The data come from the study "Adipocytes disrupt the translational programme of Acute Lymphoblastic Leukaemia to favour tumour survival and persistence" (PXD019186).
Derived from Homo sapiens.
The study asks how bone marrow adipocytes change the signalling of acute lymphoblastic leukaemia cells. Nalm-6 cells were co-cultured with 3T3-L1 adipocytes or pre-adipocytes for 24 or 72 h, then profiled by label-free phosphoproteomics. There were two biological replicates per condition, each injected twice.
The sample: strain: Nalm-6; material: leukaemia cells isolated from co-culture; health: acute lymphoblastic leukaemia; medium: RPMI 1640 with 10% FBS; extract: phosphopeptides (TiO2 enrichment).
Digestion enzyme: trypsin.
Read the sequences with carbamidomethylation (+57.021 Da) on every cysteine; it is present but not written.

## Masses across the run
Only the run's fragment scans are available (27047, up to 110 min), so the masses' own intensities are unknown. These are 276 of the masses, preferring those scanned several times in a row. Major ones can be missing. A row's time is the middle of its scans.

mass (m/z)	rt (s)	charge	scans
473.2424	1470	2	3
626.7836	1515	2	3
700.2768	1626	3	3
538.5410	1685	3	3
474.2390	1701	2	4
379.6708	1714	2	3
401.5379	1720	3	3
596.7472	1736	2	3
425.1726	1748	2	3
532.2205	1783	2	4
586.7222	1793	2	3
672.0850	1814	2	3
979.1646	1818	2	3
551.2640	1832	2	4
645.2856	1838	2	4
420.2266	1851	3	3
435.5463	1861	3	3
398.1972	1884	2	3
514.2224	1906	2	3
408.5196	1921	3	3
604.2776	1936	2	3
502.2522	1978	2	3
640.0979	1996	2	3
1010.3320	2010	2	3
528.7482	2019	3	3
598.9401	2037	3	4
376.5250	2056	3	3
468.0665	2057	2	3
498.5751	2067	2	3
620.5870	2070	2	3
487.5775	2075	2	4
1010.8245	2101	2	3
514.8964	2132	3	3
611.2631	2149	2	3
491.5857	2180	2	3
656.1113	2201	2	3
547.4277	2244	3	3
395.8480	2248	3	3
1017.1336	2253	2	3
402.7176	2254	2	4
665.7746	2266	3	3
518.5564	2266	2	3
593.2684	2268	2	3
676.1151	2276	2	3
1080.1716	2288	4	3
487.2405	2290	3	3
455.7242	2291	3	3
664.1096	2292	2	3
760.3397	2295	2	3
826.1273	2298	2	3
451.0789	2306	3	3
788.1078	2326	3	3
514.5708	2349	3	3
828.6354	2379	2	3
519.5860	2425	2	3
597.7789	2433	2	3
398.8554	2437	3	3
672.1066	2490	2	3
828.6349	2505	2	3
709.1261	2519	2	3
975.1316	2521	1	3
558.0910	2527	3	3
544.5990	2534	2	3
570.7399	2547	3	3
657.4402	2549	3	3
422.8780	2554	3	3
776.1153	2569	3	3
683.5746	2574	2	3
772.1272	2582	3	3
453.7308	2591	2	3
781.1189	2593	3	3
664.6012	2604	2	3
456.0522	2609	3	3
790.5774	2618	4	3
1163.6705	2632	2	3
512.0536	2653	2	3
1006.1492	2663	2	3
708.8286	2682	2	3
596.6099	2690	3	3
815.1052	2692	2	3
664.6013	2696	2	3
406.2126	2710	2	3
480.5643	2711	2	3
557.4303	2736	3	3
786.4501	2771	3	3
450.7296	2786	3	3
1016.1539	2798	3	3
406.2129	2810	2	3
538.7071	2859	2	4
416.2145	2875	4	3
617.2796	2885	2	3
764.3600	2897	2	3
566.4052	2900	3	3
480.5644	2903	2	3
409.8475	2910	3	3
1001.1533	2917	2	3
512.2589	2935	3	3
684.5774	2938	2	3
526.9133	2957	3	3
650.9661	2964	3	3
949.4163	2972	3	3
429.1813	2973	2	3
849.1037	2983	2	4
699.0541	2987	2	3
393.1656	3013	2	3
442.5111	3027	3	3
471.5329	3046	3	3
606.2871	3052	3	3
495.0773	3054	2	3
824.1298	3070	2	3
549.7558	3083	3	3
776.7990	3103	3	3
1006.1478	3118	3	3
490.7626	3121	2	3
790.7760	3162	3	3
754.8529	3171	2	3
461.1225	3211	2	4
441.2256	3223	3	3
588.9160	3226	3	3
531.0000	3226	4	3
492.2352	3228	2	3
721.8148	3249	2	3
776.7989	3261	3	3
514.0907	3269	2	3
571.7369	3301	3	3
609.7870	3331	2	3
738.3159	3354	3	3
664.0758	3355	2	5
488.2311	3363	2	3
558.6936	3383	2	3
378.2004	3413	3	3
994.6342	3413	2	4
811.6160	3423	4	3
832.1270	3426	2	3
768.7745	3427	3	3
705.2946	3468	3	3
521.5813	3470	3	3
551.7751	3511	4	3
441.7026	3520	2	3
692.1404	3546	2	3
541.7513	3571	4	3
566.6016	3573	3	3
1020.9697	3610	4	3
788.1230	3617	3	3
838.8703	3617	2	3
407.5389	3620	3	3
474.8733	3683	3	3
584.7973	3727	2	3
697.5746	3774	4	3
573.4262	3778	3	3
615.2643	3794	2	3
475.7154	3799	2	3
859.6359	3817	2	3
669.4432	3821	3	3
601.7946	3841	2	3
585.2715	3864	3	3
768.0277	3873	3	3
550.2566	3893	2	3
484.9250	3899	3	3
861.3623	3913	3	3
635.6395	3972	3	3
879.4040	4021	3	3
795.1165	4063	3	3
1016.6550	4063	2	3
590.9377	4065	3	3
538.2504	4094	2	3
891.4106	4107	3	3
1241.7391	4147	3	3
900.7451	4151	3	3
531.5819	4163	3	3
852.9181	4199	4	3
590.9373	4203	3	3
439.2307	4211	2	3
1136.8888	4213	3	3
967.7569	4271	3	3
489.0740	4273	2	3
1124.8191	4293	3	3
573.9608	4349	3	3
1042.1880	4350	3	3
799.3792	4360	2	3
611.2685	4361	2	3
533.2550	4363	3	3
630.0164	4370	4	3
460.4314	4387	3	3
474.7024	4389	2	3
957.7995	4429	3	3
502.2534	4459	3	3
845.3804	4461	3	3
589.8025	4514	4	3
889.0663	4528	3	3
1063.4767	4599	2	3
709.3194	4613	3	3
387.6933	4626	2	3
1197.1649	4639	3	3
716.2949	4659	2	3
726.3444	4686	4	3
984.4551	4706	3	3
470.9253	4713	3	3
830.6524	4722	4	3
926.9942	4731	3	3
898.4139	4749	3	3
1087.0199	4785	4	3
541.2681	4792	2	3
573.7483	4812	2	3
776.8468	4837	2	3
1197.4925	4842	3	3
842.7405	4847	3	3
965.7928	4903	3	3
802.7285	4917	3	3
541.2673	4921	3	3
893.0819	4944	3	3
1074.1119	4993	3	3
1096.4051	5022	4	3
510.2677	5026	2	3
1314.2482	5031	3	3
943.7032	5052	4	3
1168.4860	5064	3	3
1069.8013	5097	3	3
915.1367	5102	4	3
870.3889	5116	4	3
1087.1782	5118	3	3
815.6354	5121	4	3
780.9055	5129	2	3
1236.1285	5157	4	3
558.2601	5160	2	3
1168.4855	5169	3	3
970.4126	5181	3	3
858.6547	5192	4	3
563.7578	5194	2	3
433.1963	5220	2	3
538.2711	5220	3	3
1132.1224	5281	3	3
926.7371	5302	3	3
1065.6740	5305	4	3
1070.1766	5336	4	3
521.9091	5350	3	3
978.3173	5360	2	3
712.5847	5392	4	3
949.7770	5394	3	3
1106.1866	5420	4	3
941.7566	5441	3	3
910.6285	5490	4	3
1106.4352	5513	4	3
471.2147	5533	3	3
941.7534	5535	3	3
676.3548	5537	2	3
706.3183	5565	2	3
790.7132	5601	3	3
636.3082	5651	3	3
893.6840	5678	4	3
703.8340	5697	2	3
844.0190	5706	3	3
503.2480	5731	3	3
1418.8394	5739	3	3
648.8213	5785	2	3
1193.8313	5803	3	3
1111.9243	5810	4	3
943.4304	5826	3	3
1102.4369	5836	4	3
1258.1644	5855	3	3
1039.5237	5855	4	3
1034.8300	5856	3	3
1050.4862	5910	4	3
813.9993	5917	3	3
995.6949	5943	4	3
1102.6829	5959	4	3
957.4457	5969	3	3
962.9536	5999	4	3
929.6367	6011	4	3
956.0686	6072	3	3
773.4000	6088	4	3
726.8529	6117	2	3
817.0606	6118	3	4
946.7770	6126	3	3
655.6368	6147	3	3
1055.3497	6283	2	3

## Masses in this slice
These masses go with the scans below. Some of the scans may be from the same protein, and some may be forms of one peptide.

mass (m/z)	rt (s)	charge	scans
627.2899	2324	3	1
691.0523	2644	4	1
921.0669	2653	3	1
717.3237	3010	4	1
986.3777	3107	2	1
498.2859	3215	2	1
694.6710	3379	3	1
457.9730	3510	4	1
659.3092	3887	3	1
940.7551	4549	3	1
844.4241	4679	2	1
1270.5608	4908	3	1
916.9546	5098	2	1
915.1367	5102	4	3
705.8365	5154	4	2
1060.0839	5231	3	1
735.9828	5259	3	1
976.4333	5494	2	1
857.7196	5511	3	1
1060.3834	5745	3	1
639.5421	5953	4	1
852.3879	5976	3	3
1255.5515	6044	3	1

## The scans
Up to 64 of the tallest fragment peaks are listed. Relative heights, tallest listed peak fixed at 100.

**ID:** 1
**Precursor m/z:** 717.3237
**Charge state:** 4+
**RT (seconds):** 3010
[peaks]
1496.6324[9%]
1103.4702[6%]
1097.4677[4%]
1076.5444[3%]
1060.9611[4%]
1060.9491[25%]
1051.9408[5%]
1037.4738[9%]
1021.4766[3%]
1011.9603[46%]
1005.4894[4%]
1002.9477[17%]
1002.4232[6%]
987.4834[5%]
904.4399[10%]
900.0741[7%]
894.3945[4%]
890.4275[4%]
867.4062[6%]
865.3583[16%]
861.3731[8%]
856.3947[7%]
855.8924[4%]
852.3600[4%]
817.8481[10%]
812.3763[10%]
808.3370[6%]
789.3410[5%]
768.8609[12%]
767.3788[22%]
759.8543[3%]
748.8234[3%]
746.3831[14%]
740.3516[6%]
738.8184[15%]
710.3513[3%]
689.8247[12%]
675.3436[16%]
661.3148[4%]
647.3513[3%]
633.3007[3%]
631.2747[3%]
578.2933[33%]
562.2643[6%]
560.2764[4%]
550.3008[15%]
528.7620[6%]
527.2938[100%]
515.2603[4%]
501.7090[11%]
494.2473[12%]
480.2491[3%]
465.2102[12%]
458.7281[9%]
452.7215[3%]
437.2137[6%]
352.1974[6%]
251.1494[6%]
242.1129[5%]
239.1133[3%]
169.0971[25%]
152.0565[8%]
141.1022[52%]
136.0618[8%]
Peak assignments:
527.2938  y5
808.3370  y8 +GGS(+79.97)
865.3583  y9 +G
1002.4232  y10 +H
501.7090  y10++
1103.4702  y11 +T
631.2747  y13++ +SA
738.8184  y16++ +GSA
789.3410  y17++ +T
817.8481  y18++ +G
861.3731  y19++ +S
1060.9491  y24++
169.0971  b2 +AP
767.3788  b17++
710.3513  y8-H3PO4
904.4399  y10-H3PO4
452.7215  y10-H3PO4++
1005.4894  y11-H3PO4
1076.5444  y12-H3PO4
661.3148  y15-H3PO4++
689.8247  y16-H3PO4++
740.3516  y17-H3PO4++
768.8609  y18-H3PO4++
812.3763  y19-H3PO4++
852.3600  y19-H2O++
855.8924  y20-H3PO4++
1011.9603  y24-H3PO4++
1051.9408  y24-H2O++
141.1022  a2
239.1133  TH internal
242.1129  PSG internal
251.1494  HL internal
352.1974  THL internal
856.3947  y20-H3PO4++ isotope
Rank 1: APPQTHLPSGASSGTGSASATHGGGS(+79.97)PPGTR isolated at M+1 - 90%
Source protein: Large proline-rich protein BAG6 (BAG6, P46379)

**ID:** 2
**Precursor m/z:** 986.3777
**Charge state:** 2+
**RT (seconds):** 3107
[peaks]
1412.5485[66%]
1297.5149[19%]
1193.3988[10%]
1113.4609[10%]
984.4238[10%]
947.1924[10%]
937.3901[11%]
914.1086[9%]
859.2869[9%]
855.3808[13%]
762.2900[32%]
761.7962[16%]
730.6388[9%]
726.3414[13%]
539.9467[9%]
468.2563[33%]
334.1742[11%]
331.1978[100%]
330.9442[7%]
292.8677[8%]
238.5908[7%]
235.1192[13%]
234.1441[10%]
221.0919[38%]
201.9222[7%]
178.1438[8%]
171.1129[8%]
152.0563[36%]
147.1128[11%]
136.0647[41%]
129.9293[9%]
Peak assignments:
147.1128  y1 +K
234.1441  y2 +S
331.1978  y3 +P
468.2563  y4 +H
726.3414  y6 +EE
855.3808  y7 +E
984.4238  y8 +E
1113.4609  y9 +E
221.0919  b2 +YG
334.1742  b3 +L
859.2869  b7
1297.5149  y11-H3PO4
1412.5485  y12-H3PO4
937.3901  precursor-H3PO4++
171.1129  GL internal
235.1192  HP internal
Rank 1: YGLQDS(+79.97)DEEEEEHPSK - 99%
Source protein: Nuclear pore complex protein Nup98-Nup96 (NUP98, P52948)

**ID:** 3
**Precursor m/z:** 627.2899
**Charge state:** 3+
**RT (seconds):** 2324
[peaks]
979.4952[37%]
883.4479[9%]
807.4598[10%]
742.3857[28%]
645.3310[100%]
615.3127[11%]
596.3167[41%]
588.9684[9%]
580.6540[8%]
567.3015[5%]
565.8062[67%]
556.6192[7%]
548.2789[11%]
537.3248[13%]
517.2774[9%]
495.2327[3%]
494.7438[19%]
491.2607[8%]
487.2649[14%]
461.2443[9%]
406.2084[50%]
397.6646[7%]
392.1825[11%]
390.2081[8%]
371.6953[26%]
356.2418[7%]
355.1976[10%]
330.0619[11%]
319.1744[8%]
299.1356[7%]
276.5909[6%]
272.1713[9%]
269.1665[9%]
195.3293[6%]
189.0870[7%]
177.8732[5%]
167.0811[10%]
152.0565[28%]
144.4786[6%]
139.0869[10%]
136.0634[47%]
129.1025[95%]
Peak assignments:
319.1744  y3 +SGR
390.2081  y4 +A
491.2607  y5 +T
548.2789  y6 +G
645.3310  y7 +P
742.3857  y8 +P
371.6953  y8++
189.0870  b2 +ST
615.3127  b6
406.2084  y9-H3PO4++
979.4952  y11-H3PO4
299.1356  PNS internal
Rank 1: STKPNSSTPAS(+79.97)PPGTASGR - 95%
Source protein: B-cell linker protein (BLNK, Q8WV28)

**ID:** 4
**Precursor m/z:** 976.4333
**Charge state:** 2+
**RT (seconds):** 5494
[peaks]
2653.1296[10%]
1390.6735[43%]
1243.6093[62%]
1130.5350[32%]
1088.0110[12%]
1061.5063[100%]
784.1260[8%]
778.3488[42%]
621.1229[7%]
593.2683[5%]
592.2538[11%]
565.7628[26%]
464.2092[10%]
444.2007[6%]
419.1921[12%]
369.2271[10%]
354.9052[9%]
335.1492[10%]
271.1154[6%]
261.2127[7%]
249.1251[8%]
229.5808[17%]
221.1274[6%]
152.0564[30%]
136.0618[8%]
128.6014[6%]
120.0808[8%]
Peak assignments:
335.1492  y2 +CR
592.2538  y4 +QE
778.3488  y6 +SV
1061.5063  y9 +PSV
249.1251  b2 +FT
464.2092  b5 +SGA
1130.5350  y10-H3PO4
565.7628  y10-H3PO4++
1243.6093  y11-H3PO4
593.2683  b6-H2O
1390.6735  b14-H3PO4
221.1274  a2
120.0808  F immonium
Rank 1: FTSGAFLS(+79.97)PSVSVQECR - 99%
Source protein: Nuclear pore complex protein Nup98-Nup96 (NUP98, P52948)

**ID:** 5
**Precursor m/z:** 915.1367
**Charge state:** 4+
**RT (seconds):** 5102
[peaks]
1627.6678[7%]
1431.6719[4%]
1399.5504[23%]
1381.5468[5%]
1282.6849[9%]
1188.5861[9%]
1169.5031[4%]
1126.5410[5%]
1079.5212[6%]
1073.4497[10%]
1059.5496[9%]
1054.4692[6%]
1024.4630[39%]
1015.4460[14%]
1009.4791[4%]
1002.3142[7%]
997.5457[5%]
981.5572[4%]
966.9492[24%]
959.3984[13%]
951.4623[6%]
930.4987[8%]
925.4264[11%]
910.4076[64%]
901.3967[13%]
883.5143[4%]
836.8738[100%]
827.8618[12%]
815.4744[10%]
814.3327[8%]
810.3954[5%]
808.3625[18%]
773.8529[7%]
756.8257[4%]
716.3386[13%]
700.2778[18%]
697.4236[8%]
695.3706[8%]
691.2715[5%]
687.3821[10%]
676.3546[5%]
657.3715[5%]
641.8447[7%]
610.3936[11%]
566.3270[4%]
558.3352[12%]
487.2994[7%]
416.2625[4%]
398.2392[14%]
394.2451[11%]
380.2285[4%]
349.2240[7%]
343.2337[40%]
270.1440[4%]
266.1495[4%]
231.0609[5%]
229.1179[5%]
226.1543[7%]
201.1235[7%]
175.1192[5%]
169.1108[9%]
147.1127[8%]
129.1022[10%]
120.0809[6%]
Peak assignments:
175.1192  y1 +R
416.2625  y3 +QL
487.2994  y4 +A
558.3352  y5 +A
687.3821  y6 +E
815.4744  y7 +K
930.4987  y8 +D
1059.5496  y9 +E
1188.5861  y10 +E
1431.6719  y12 +NE
716.3386  y12++
773.8529  y13++ +D
959.3984  y16++ +FGS(+79.97)
1073.4497  y18++ +DL
226.1543  b2 +KP
398.2392  b4 +AT
566.3270  b6 +PA
695.3706  b7 +E
810.3954  b8 +D
925.4264  b9 +D
1054.4692  b10 +E
1169.5031  b11 +D
1399.5504  b13 +DD
700.2778  b13++
756.8257  b14++ +I
1627.6678  b15 +D
814.3327  b15++
808.3625  y14-H3PO4++
836.8738  y15-H3PO4++
910.4076  y16-H3PO4++
966.9492  y17-H3PO4++
1024.4630  y18-H3PO4++
380.2285  b4-H2O
1381.5468  b13-H2O
691.2715  b13-H2O++
201.1235  DI-CO internal
229.1179  DI internal
231.0609  DD internal
270.1440  PAT internal
120.0809  F immonium
Rank 1: KPATPAEDDEDDDIDLFGS(+79.97)DNEEEDKEAAQLR - 99%
Source protein: Elongation factor 1-delta (EEF1D, P29692)

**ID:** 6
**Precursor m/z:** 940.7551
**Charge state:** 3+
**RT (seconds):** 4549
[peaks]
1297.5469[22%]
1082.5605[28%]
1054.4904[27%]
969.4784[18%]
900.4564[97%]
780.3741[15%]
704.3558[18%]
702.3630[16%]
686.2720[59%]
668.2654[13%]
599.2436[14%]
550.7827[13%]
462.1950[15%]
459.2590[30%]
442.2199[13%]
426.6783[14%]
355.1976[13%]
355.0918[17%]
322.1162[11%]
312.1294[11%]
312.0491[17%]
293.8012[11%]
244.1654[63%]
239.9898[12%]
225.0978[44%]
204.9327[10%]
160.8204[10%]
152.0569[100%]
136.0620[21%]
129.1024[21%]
Peak assignments:
244.1654  y2 +PK
459.2590  y4 +SQ
702.3630  y6 +GW
900.4564  y8 +PT
225.0978  b2 +SH
312.1294  b3 +S
599.2436  b6 +ESA
686.2720  b7 +S
1054.4904  b11
129.1024  y1-H2O
355.1976  y3-NH3
442.2199  y8-NH3++
969.4784  y9-H3PO4
1082.5605  y10-H3PO4
704.3558  y13-H3PO4++
668.2654  b7-H2O
426.6783  b9-H2O++
462.1950  b10-H2O++
1297.5469  b14-H2O
Rank 1: SHSESASPSALSSSPNNLS(+79.97)PTGWSQPK - 90%
Source protein: RAF proto-oncogene serine/threonine-protein kinase (RAF1, P04049)

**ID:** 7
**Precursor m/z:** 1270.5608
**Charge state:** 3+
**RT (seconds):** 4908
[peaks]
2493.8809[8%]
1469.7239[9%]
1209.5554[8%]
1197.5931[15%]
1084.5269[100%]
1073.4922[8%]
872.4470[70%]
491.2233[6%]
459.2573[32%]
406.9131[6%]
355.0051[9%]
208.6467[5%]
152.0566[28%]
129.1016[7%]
Peak assignments:
459.2573  y5
872.4470  y9
1084.5269  y11 +PD
1469.7239  y15
129.1016  y1-H2O
Rank 1: KYTLENKEEGS(+79.97)LS(+79.97)DTEADAVSGQLPDPTTNPSAGK - 10% / KYT(+79.97)LENKEEGSLS(+79.97)DTEADAVSGQLPDPTTNPSAGK - 5% / KYT(+79.97)LENKEEGS(+79.97)LSDTEADAVSGQLPDPTTNPSAGK - 5% / KYTLENKEEGS(+79.97)LSDT(+79.97)EADAVSGQLPDPTTNPSAGK - 5%
Too few site-determining ions to place the modification firmly.
Source protein: Leucine-rich repeat-containing protein 47 (LRRC47, Q8N1G4), if the peptide is right

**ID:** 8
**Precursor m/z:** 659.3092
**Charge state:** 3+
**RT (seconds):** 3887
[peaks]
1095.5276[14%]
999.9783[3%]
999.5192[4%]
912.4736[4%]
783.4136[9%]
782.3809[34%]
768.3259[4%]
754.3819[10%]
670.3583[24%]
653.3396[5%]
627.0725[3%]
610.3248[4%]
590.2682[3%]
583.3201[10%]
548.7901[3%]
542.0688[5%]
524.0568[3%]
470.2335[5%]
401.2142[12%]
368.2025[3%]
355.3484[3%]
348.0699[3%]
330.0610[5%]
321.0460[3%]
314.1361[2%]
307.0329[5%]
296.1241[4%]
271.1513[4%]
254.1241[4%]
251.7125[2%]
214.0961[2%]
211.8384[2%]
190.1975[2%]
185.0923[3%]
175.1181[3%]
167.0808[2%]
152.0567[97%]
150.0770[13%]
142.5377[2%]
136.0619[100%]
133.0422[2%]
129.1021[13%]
Peak assignments:
175.1181  y1 +R
401.2142  y3 +PE
768.3259  y6 +SLS(+79.97)
271.1513  b2 +NR
368.2025  b3 +P
653.3396  b6 +PST
782.3809  b7 +E
1095.5276  b10 +PSE
470.2335  y4-H3PO4
583.3201  y5-H3PO4
670.3583  y6-H3PO4
912.4736  y8-H3PO4
999.5192  y9-H3PO4
548.7901  y10-H3PO4++
254.1241  b2-NH3
754.3819  a7
296.1241  EPS-H2O internal
314.1361  EPS internal
Rank 1: NRPPSTEPSEISLS(+79.97)PER - 99%
Source protein: Nuclear receptor coactivator 6 (NCOA6, Q14686)

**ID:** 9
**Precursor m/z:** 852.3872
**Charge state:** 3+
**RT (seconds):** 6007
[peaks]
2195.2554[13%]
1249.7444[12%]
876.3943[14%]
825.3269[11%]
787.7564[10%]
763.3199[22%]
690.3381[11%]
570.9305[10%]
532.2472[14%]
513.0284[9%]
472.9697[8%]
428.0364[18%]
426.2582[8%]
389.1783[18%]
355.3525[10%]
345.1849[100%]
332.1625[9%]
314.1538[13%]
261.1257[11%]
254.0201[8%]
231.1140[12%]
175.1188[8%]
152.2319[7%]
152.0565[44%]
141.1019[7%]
Peak assignments:
175.1188  y1 +R
532.2472  y5
763.3199  y7 +CA
876.3943  y8 +I
231.1140  b2 +VM
332.1625  b3 +T
314.1538  b3-H2O
389.1783  PYQ internal
Rank 1: VMTIPYQPMPASS(+79.97)PVICAGGQDR - 60% / VMTIPYQPMPAS(+79.97)SPVICAGGQDR - 15% / VMTIPY(+79.97)QPMPASSPVICAGGQDR - 10%
Too few site-determining ions to place the modification firmly.
Source protein: Poly(rC)-binding protein 1 (PCBP1, Q15365)

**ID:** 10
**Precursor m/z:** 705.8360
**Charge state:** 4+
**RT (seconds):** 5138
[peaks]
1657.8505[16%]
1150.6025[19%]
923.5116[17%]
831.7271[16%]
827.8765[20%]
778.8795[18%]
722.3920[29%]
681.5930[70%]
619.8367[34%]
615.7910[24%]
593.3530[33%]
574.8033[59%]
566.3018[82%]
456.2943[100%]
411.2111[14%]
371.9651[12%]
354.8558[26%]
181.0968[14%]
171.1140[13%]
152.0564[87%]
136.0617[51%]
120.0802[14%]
Peak assignments:
456.2943  y4
593.3530  y5 +H
722.3920  y6 +E
574.8033  y10++
566.3018  y10-NH3++
411.2111  b4-H3PO4
827.8765  b14-H2O++
120.0802  F immonium
Rank 1: RGS(+79.97)QPSTPRLS(+79.97)PTFPESIEHPLAR - 30% / RGS(+79.97)QPST(+79.97)PRLSPTFPESIEHPLAR - 10% / RGS(+79.97)QPS(+79.97)TPRLSPTFPESIEHPLAR - 5%
Too few site-determining ions to place the modification firmly.
Source protein: RNA-binding E3 ubiquitin-protein ligase MEX3C (MEX3C, Q5U5Q3), if the peptide is right

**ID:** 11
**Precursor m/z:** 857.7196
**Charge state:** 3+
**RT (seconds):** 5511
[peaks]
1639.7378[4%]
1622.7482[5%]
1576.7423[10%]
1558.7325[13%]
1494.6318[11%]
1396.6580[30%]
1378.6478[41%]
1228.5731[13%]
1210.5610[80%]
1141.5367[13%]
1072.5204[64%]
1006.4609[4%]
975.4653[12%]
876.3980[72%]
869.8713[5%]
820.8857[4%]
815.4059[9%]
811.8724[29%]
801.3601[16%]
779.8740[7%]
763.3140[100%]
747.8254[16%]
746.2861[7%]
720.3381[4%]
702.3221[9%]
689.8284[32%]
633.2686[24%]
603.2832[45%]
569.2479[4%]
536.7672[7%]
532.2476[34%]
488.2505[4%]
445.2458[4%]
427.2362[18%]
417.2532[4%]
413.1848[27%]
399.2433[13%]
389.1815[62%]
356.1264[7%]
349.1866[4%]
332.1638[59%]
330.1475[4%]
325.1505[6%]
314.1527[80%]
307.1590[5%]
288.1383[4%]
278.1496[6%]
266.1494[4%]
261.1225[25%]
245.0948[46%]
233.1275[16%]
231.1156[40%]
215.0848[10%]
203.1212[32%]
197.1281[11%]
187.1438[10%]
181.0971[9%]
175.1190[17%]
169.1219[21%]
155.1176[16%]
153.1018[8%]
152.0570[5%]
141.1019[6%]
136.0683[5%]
Peak assignments:
175.1190  y1 +R
532.2476  y5
603.2832  y6 +A
763.3140  y7 +C
876.3980  y8 +I
975.4653  y9 +V
1072.5204  y10 +P
536.7672  y10++
1494.6318  y14
747.8254  y14++
869.8713  y16++ +PM(+15.99)
231.1156  b2 +VM
332.1638  b3 +T
445.2458  b4 +I
746.2861  y7-NH3
1141.5367  y11-H3PO4
1396.6580  y14-H3PO4
820.8857  y16-H3PO4++
314.1527  b3-H2O
427.2362  b4-H2O
815.4059  b7-H2O
1228.5731  b11-NH3
203.1212  a2
417.2532  a4
197.1281  PV internal
233.1275  PY-CO internal
245.0948  PM(+15.99) internal
261.1225  PY internal
389.1815  PYQ internal
413.1848  PM(+15.99)PA internal
633.2686  PYQPM(+15.99) internal
Rank 1: VMTIPYQPM(+15.99)PASS(+79.97)PVICAGGQDR - 95%
Source protein: Poly(rC)-binding protein 1 (PCBP1, Q15365)

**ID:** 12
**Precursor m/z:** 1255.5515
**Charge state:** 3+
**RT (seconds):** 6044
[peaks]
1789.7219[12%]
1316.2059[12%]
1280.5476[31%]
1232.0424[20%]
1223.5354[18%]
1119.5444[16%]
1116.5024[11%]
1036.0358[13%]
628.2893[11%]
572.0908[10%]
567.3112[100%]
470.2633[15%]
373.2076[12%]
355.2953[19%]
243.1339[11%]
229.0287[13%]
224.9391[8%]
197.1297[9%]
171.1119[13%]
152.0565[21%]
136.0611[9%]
Peak assignments:
373.2076  y3 +PEK
470.2633  y4 +P
567.3112  y5 +P
171.1119  b2 +GL
1232.0424  y22-H3PO4++
197.1297  VP internal
243.1339  LE internal
Rank 1: GLLEDEADYVVPVEDNDENYIHPTESSS(+79.97)PPPEK - 30% / GLLEDEADYVVPVEDNDENYIHPTES(+79.97)SSPPPEK - 15% / GLLEDEADYVVPVEDNDENYIHPTESS(+79.97)SPPPEK - 5% / GLLEDEADYVVPVEDNDENYIHPT(+79.97)ESSSPPPEK - 5%
Too few site-determining ions to place the modification firmly.
Source protein: B-cell linker protein (BLNK, Q8WV28), if the peptide is right

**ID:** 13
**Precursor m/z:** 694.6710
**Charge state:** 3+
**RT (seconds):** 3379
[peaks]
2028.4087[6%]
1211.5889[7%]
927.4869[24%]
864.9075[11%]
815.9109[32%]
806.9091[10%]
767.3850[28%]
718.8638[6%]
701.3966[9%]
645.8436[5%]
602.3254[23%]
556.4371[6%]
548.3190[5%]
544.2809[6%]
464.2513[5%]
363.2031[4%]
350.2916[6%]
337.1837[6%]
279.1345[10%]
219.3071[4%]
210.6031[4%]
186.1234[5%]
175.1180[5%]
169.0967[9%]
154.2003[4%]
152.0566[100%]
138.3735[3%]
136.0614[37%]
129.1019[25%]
Peak assignments:
175.1180  y1 +R
602.3254  y5
701.3966  y6 +V
927.4869  y8 +PE
464.2513  y8++
864.9075  y15++
186.1234  b2 +GK
548.3190  b6
1211.5889  y11-H3PO4
718.8638  y13-H3PO4++
767.3850  y14-H3PO4++
815.9109  y15-H3PO4++
169.0967  b2-NH3
337.1837  b4-NH3
363.2031  PAPP internal
Rank 1: GKPAPPPQSQS(+79.97)PEVEQLGR - 80% / GKPAPPPQS(+79.97)QSPEVEQLGR - 15%
Too few site-determining ions to place the modification firmly.
Source protein: Nuclear pore complex protein Nup98-Nup96 (NUP98, P52948)

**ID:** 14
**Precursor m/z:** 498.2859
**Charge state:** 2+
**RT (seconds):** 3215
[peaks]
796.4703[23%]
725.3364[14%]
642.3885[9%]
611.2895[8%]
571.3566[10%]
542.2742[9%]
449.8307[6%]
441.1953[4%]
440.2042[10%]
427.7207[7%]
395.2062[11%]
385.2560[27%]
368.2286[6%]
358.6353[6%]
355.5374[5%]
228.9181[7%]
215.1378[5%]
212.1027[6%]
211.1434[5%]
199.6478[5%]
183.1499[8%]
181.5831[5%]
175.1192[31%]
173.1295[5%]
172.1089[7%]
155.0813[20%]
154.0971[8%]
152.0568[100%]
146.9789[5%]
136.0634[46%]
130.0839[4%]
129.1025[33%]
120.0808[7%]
Peak assignments:
175.1192  y1 +R
385.2560  y3 +PL
571.3566  y5 +SV
642.3885  y6 +A
796.4703  y8 +GP
368.2286  y3-NH3
172.1089  a2
Rank 1: QAGPASVPLR - 90%
Source protein: Protein disulfide-isomerase A3 (PDIA3, P30101)

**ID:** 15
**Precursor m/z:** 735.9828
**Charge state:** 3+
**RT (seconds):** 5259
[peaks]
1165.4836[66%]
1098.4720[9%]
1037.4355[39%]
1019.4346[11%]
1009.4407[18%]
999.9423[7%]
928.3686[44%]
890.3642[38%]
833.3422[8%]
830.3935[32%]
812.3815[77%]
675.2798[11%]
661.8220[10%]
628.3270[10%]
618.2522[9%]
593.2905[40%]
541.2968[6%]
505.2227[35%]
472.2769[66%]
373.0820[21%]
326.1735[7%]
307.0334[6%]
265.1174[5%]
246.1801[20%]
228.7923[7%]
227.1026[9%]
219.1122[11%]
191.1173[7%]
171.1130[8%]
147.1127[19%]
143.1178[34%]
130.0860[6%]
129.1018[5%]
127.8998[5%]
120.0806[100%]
Peak assignments:
147.1127  y1 +K
246.1801  y2 +V
472.2769  y4 +PE
928.3686  y8
1098.4720  y10 +GI
219.1122  b2 +FA
618.2522  b5 +MMH
675.2798  b6 +G
833.3422  b8 +GT
890.3642  b9 +G
1037.4355  b10 +F
1165.4836  b12 +AG
129.1018  y1-H2O
130.0860  y1-NH3
541.2968  y5-H3PO4
628.3270  y6-H3PO4
830.3935  y8-H3PO4
191.1173  a2
1009.4407  a10
143.1178  GI-CO internal
171.1130  GI internal
227.1026  PE internal
326.1735  PEV internal
120.0806  F immonium
Rank 1: FAMMHGGTGFAGIDSSS(+79.97)PEVK - 90% / FAMMHGGTGFAGIDSS(+79.97)SPEVK - 10%
Too few site-determining ions to place the modification firmly.
Source protein: Poly(rC)-binding protein 1 (PCBP1, Q15365)

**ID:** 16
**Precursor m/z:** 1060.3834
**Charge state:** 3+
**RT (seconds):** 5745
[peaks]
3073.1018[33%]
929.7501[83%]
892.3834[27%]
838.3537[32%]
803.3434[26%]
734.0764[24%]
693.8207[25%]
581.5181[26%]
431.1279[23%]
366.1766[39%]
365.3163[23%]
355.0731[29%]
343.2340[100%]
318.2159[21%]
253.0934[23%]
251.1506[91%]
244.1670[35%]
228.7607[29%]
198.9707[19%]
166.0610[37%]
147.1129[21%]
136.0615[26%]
Peak assignments:
147.1129  y1 +K
244.1670  y2 +P
343.2340  y3 +V
251.1506  b2 +IH
366.1766  b3 +D
838.3537  b7
253.0934  HD internal
Rank 1: IHDLEDDLEMS(+79.97)S(+79.97)DAS(+79.97)DAS(+79.97)GEEGGRVPK - 45%
Source protein: General transcription factor IIF subunit 1 (GTF2F1, P35269), if the peptide is right

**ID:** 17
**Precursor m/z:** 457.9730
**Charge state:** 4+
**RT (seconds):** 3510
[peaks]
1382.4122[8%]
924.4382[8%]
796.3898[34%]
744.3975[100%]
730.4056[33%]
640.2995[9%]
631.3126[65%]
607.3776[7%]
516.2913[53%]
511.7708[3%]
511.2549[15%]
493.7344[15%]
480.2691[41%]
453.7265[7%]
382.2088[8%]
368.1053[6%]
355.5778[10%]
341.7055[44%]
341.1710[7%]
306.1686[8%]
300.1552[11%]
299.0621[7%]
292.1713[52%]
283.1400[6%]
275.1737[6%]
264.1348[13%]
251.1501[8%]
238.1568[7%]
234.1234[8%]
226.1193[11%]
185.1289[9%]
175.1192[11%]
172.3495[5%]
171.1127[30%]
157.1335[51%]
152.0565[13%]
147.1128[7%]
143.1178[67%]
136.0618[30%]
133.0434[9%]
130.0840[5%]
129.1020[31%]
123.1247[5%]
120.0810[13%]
Peak assignments:
175.1192  y1 +R
480.2691  y4 +PAH
640.2995  y5 +C
796.3898  y7 +GV
511.2549  y9++ +PQ
341.1710  y9+++
251.1501  b2 +LH
306.1686  b6-H3PO4++
133.0434  C(cam) immonium
Rank 1: LHPPS(+79.97)PVPQGVCPAHR - 99%
Source protein: E3 ubiquitin-protein ligase TRIM11 (TRIM11, Q96F44)

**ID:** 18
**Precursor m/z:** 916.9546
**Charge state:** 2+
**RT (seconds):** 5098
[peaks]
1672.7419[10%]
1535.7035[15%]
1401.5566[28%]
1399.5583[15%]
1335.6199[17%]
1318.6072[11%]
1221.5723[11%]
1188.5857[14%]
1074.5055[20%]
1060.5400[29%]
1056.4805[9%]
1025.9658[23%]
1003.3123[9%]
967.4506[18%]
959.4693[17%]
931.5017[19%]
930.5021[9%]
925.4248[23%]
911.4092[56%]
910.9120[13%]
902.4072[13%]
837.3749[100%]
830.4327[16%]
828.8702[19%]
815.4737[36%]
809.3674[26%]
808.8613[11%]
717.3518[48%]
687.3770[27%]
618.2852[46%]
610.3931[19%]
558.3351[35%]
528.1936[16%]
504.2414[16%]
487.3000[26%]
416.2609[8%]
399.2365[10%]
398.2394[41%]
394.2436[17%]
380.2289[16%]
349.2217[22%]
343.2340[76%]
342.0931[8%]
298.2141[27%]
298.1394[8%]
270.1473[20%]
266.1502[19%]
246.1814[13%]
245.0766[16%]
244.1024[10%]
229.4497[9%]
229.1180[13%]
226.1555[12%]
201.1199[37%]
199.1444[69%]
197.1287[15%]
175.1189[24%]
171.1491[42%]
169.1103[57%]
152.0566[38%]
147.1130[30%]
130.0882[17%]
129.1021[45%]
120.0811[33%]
Peak assignments:
147.1130  y1 +K
504.2414  y4 +NEN
618.2852  y5 +N
717.3518  y6 +V
830.4327  y7 +I
959.4693  y8 +E
1074.5055  y9 +D
1221.5723  y10 +F
1335.6199  y11 +N
1535.7035  y13 +AE
199.1444  b2 +VV
298.2141  b3 +V
129.1021  y1-H2O
130.0882  y1-NH3
809.3674  y14-NH3++
171.1491  a2
120.0811  F immonium
Rank 1: VVVAENFDEIVNNENK - 99%
Source protein: Protein disulfide-isomerase A3 (PDIA3, P30101)

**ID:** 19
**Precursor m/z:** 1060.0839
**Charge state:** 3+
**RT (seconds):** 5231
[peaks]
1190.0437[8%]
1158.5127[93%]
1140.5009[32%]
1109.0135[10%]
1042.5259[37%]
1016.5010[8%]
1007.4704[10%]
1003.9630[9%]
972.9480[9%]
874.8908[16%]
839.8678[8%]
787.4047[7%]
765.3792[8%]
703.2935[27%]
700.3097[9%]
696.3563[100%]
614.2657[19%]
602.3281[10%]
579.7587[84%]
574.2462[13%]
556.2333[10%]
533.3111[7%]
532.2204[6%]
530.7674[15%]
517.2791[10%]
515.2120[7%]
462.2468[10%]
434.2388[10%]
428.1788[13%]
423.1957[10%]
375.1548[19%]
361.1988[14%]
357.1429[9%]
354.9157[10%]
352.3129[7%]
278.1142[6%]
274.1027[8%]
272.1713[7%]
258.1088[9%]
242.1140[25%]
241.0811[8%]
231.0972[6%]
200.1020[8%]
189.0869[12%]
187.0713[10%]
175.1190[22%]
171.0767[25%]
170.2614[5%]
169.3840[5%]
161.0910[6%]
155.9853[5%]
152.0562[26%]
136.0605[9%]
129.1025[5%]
Peak assignments:
175.1190  y1 +R
361.1988  y2 +W
462.2468  y3 +T
696.3563  y5 +PH
1158.5127  y9
579.7587  y9++
189.0869  b2 +TS
375.1548  b4 +AD
574.2462  b6 +AQ
703.2935  b7 +E
765.3792  y6-H3PO4
1140.5009  y9-H2O
530.7674  y9-H3PO4++
614.2657  y10-H3PO4++
171.0767  b2-H2O
242.1140  b3-H2O
357.1429  b4-H2O
428.1788  b5-H2O
556.2333  b6-H2O
161.0910  a2
187.0713  AD internal
200.1020  AQ internal
258.1088  QE internal
274.1027  SAD internal
532.2204  PAS(+79.97)PV internal
Rank 1: TSADAQEPAS(+79.97)PVVS(+79.97)PQQS(+79.97)PPTS(+79.97)PHTWR - 90%
Source protein: RalBP1-associated Eps domain-containing protein 1 (REPS1, Q96D71)

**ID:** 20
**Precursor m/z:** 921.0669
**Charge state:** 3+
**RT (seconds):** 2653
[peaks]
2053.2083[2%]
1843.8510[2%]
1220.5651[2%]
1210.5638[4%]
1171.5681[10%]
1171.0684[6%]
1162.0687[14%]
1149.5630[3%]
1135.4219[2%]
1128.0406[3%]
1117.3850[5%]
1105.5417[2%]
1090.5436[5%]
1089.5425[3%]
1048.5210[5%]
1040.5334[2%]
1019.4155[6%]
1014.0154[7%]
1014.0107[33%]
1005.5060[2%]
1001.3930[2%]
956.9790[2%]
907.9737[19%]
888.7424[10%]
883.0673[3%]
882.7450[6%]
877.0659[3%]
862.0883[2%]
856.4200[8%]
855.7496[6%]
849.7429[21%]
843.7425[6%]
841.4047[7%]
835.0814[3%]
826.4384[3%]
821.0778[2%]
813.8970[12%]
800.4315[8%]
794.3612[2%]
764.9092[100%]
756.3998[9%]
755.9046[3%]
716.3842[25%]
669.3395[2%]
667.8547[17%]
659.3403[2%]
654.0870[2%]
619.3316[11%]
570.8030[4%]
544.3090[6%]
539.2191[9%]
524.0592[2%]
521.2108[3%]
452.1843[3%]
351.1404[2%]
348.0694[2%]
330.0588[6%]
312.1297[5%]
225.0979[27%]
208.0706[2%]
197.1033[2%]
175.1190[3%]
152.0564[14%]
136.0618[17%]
Peak assignments:
175.1190  y1 +R
813.8970  y14++
225.0979  b2 +SH
312.1297  b3 +S
1220.5651  y10-H2O
570.8030  y10-H3PO4++
619.3316  y11-H3PO4++
667.8547  y12-H3PO4++
716.3842  y13-H3PO4++
764.9092  y14-H3PO4++
800.4315  y15-H3PO4++
907.9737  y17-H3PO4++
1014.0154  y19-H3PO4++
351.1404  b4-H2O
452.1843  b5-H2O
539.2191  b6-H3PO4
1117.3850  b11-H2O
197.1033  a2
Rank 1: SHSGTS(+79.97)PDNTAPPPPPPRPQPS(+79.97)HSR - 40% / SHSGTS(+79.97)PDNTAPPPPPPRPQPSHS(+79.97)R - 30% / SHSGT(+79.97)SPDNTAPPPPPPRPQPS(+79.97)HSR - 5% / SHSGT(+79.97)SPDNTAPPPPPPRPQPSHS(+79.97)R - 5%
Too few site-determining ions to place the modification firmly.
Source protein: RalBP1-associated Eps domain-containing protein 1 (REPS1, Q96D71)

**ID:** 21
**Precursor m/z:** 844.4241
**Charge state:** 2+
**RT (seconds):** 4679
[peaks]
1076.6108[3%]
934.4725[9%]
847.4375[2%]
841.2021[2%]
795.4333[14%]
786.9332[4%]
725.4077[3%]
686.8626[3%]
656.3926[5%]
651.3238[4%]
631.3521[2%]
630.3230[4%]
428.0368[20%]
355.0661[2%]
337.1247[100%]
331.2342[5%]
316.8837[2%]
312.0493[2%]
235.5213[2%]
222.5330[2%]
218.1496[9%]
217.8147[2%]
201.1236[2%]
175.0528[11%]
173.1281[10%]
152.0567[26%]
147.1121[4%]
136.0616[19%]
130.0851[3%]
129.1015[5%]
Peak assignments:
147.1121  y1 +K
218.1496  y2 +A
331.2342  y3 +L
656.3926  y6 +PLD
201.1236  b2 +SI
651.3238  b6
129.1015  y1-H2O
130.0851  y1-NH3
725.4077  y7-H3PO4
1076.6108  y10-H3PO4
631.3521  y12-H3PO4++
847.4375  b8-H2O
934.4725  b9-H3PO4
630.3230  b12-H3PO4++
686.8626  b13-H3PO4++
173.1281  a2
795.4333  precursor-H3PO4++
Rank 1: SIQGQHTIS(+79.97)PLDLAK - 95% / SIQGQHT(+79.97)ISPLDLAK - 5%
Too few site-determining ions to place the modification firmly.
Source protein: Poly(rC)-binding protein 1 (PCBP1, Q15365)

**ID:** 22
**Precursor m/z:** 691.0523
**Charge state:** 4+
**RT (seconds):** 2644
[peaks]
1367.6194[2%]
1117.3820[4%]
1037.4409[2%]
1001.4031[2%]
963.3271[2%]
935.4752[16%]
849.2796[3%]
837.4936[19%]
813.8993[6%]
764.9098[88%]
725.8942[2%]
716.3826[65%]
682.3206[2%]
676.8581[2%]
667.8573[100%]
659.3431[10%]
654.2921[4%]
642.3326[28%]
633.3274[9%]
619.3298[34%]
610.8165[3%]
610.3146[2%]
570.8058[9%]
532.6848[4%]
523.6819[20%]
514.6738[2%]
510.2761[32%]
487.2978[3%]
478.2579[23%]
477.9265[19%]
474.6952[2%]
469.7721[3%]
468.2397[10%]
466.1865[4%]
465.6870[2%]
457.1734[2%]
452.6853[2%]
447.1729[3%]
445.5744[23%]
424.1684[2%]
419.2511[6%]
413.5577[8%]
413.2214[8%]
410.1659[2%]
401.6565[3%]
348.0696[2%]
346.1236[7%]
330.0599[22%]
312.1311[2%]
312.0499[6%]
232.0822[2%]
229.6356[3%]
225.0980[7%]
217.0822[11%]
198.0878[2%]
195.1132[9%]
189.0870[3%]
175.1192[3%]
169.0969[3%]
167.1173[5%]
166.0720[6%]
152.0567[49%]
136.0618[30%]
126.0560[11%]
Peak assignments:
175.1192  y1 +R
813.8993  y14++
225.0980  b2 +SH
312.1311  b3 +S
849.2796  b8
963.3271  b9 +N
532.6848  b10++ +T
570.8058  y10-H3PO4++
619.3298  y11-H3PO4++
667.8573  y12-H3PO4++
716.3826  y13-H3PO4++
764.9098  y14-H3PO4++
523.6819  b10-H2O++
167.1173  PP-CO internal
169.0969  AP internal
195.1132  PP internal
Rank 1: SHSGTS(+79.97)PDNTAPPPPPPRPQPSHS(+79.97)R - 45% / SHSGTS(+79.97)PDNTAPPPPPPRPQPS(+79.97)HSR - 35% / SHSGT(+79.97)SPDNTAPPPPPPRPQPSHS(+79.97)R - 10% / SHSGT(+79.97)SPDNTAPPPPPPRPQPS(+79.97)HSR - 5%
Too few site-determining ions to place the modification firmly.
Source protein: RalBP1-associated Eps domain-containing protein 1 (REPS1, Q96D71)

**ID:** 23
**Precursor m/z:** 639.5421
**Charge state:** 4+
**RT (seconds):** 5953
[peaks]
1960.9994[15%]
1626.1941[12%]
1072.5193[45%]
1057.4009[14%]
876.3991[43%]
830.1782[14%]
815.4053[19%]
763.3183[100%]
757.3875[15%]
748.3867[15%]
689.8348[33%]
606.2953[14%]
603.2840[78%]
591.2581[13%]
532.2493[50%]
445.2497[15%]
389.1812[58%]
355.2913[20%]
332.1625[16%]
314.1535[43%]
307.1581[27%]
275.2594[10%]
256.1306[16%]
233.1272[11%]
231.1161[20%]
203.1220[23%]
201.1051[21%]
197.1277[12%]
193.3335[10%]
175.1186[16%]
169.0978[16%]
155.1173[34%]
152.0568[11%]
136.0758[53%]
Against scan 11, this peptide measures about 16.00 Da lighter. Recurring here: that scan's b3, b4, y1, y5, y6, y7, y8 and y10.
Peak assignments:
175.1186  y1 +R
532.2493  y5
603.2840  y6 +A
763.3183  y7 +C
876.3991  y8 +I
1072.5193  y10 +PV
231.1161  b2 +VM
332.1625  b3 +T
445.2497  b4 +I
314.1535  b3-H2O
815.4053  b7-H2O
203.1220  a2
169.0978  PA internal
197.1277  PV internal
256.1306  PAS internal
389.1812  PYQ internal
136.0758  Y immonium
Rank 1: VMTIPYQPMPASS(+79.97)PVICAGGQDR - 75% / VMTIPYQPMPAS(+79.97)SPVICAGGQDR - 10%
Too few site-determining ions to place the modification firmly.
Source protein: Poly(rC)-binding protein 1 (PCBP1, Q15365)

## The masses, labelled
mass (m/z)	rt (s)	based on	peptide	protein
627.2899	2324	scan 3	STKPNSSTPAS(+79.97)PPGTASGR	BLNK
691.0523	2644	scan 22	SHSGTS(+79.97)PDNTAPPPPPPRPQPSHS(+79.97)R (site uncertain)	REPS1
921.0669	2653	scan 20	SHSGTS(+79.97)PDNTAPPPPPPRPQPS(+79.97)HSR (site uncertain)	REPS1
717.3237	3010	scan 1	APPQTHLPSGASSGTGSASATHGGGS(+79.97)PPGTR isolated at M+1	BAG6
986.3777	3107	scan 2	YGLQDS(+79.97)DEEEEEHPSK	NUP98
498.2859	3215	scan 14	QAGPASVPLR	PDIA3
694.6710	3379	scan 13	GKPAPPPQSQS(+79.97)PEVEQLGR (site uncertain)	NUP98
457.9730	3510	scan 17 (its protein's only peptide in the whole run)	LHPPS(+79.97)PVPQGVCPAHR	TRIM11 (rests on one peptide)
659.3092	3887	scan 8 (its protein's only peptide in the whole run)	NRPPSTEPSEISLS(+79.97)PER	NCOA6 (rests on one peptide)
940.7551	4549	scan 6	SHSESASPSALSSSPNNLS(+79.97)PTGWSQPK	RAF1
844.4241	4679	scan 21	SIQGQHTIS(+79.97)PLDLAK (site uncertain)	PCBP1
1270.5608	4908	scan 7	KYTLENKEEGS(+79.97)LS(+79.97)DTEADAVSGQLPDPTTNPSAGK (only a guess)	LRRC47, if the peptide is right
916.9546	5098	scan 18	VVVAENFDEIVNNENK	PDIA3
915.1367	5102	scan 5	KPATPAEDDEDDDIDLFGS(+79.97)DNEEEDKEAAQLR	EEF1D
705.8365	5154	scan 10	RGS(+79.97)QPSTPRLS(+79.97)PTFPESIEHPLAR (only a guess)	MEX3C, if the peptide is right
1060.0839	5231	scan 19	TSADAQEPAS(+79.97)PVVS(+79.97)PQQS(+79.97)PPTS(+79.97)PHTWR	REPS1
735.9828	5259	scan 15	FAMMHGGTGFAGIDSSS(+79.97)PEVK (site uncertain)	PCBP1
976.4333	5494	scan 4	FTSGAFLS(+79.97)PSVSVQECR	NUP98
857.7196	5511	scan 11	VMTIPYQPM(+15.99)PASS(+79.97)PVICAGGQDR	PCBP1
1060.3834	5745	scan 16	IHDLEDDLEMS(+79.97)S(+79.97)DAS(+79.97)DAS(+79.97)GEEGGRVPK (only a guess)	GTF2F1, if the peptide is right
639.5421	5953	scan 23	VMTIPYQPMPASS(+79.97)PVICAGGQDR (site uncertain)	PCBP1
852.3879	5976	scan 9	VMTIPYQPMPASS(+79.97)PVICAGGQDR (site uncertain)	PCBP1
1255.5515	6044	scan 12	GLLEDEADYVVPVEDNDENYIHPTESSS(+79.97)PPPEK (only a guess)	BLNK, if the peptide is right

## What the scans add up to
- Scans 2, 4 and 13: 3 peptides of Nuclear pore complex protein Nup98-Nup96 (NUP98, P52948). These scans cover residues 883-898, 924-942 and 1053-1069 of its 1817 residues.
- Scans 9, 11, 15, 21 and 23: 3 peptides of Poly(rC)-binding protein 1 (PCBP1, Q15365). These scans cover residues 178-200, 223-237 and 248-268 of its 356 residues.
- Scans 14 and 18: 2 peptides of Protein disulfide-isomerase A3 (PDIA3, P30101). These scans cover residues 131-140 and 380-395 of its 505 residues.
- Scans 19, 20 and 22: 2 peptides of RalBP1-associated Eps domain-containing protein 1 (REPS1, Q96D71). These scans cover residues 153-179 and 535-559 of its 796 residues.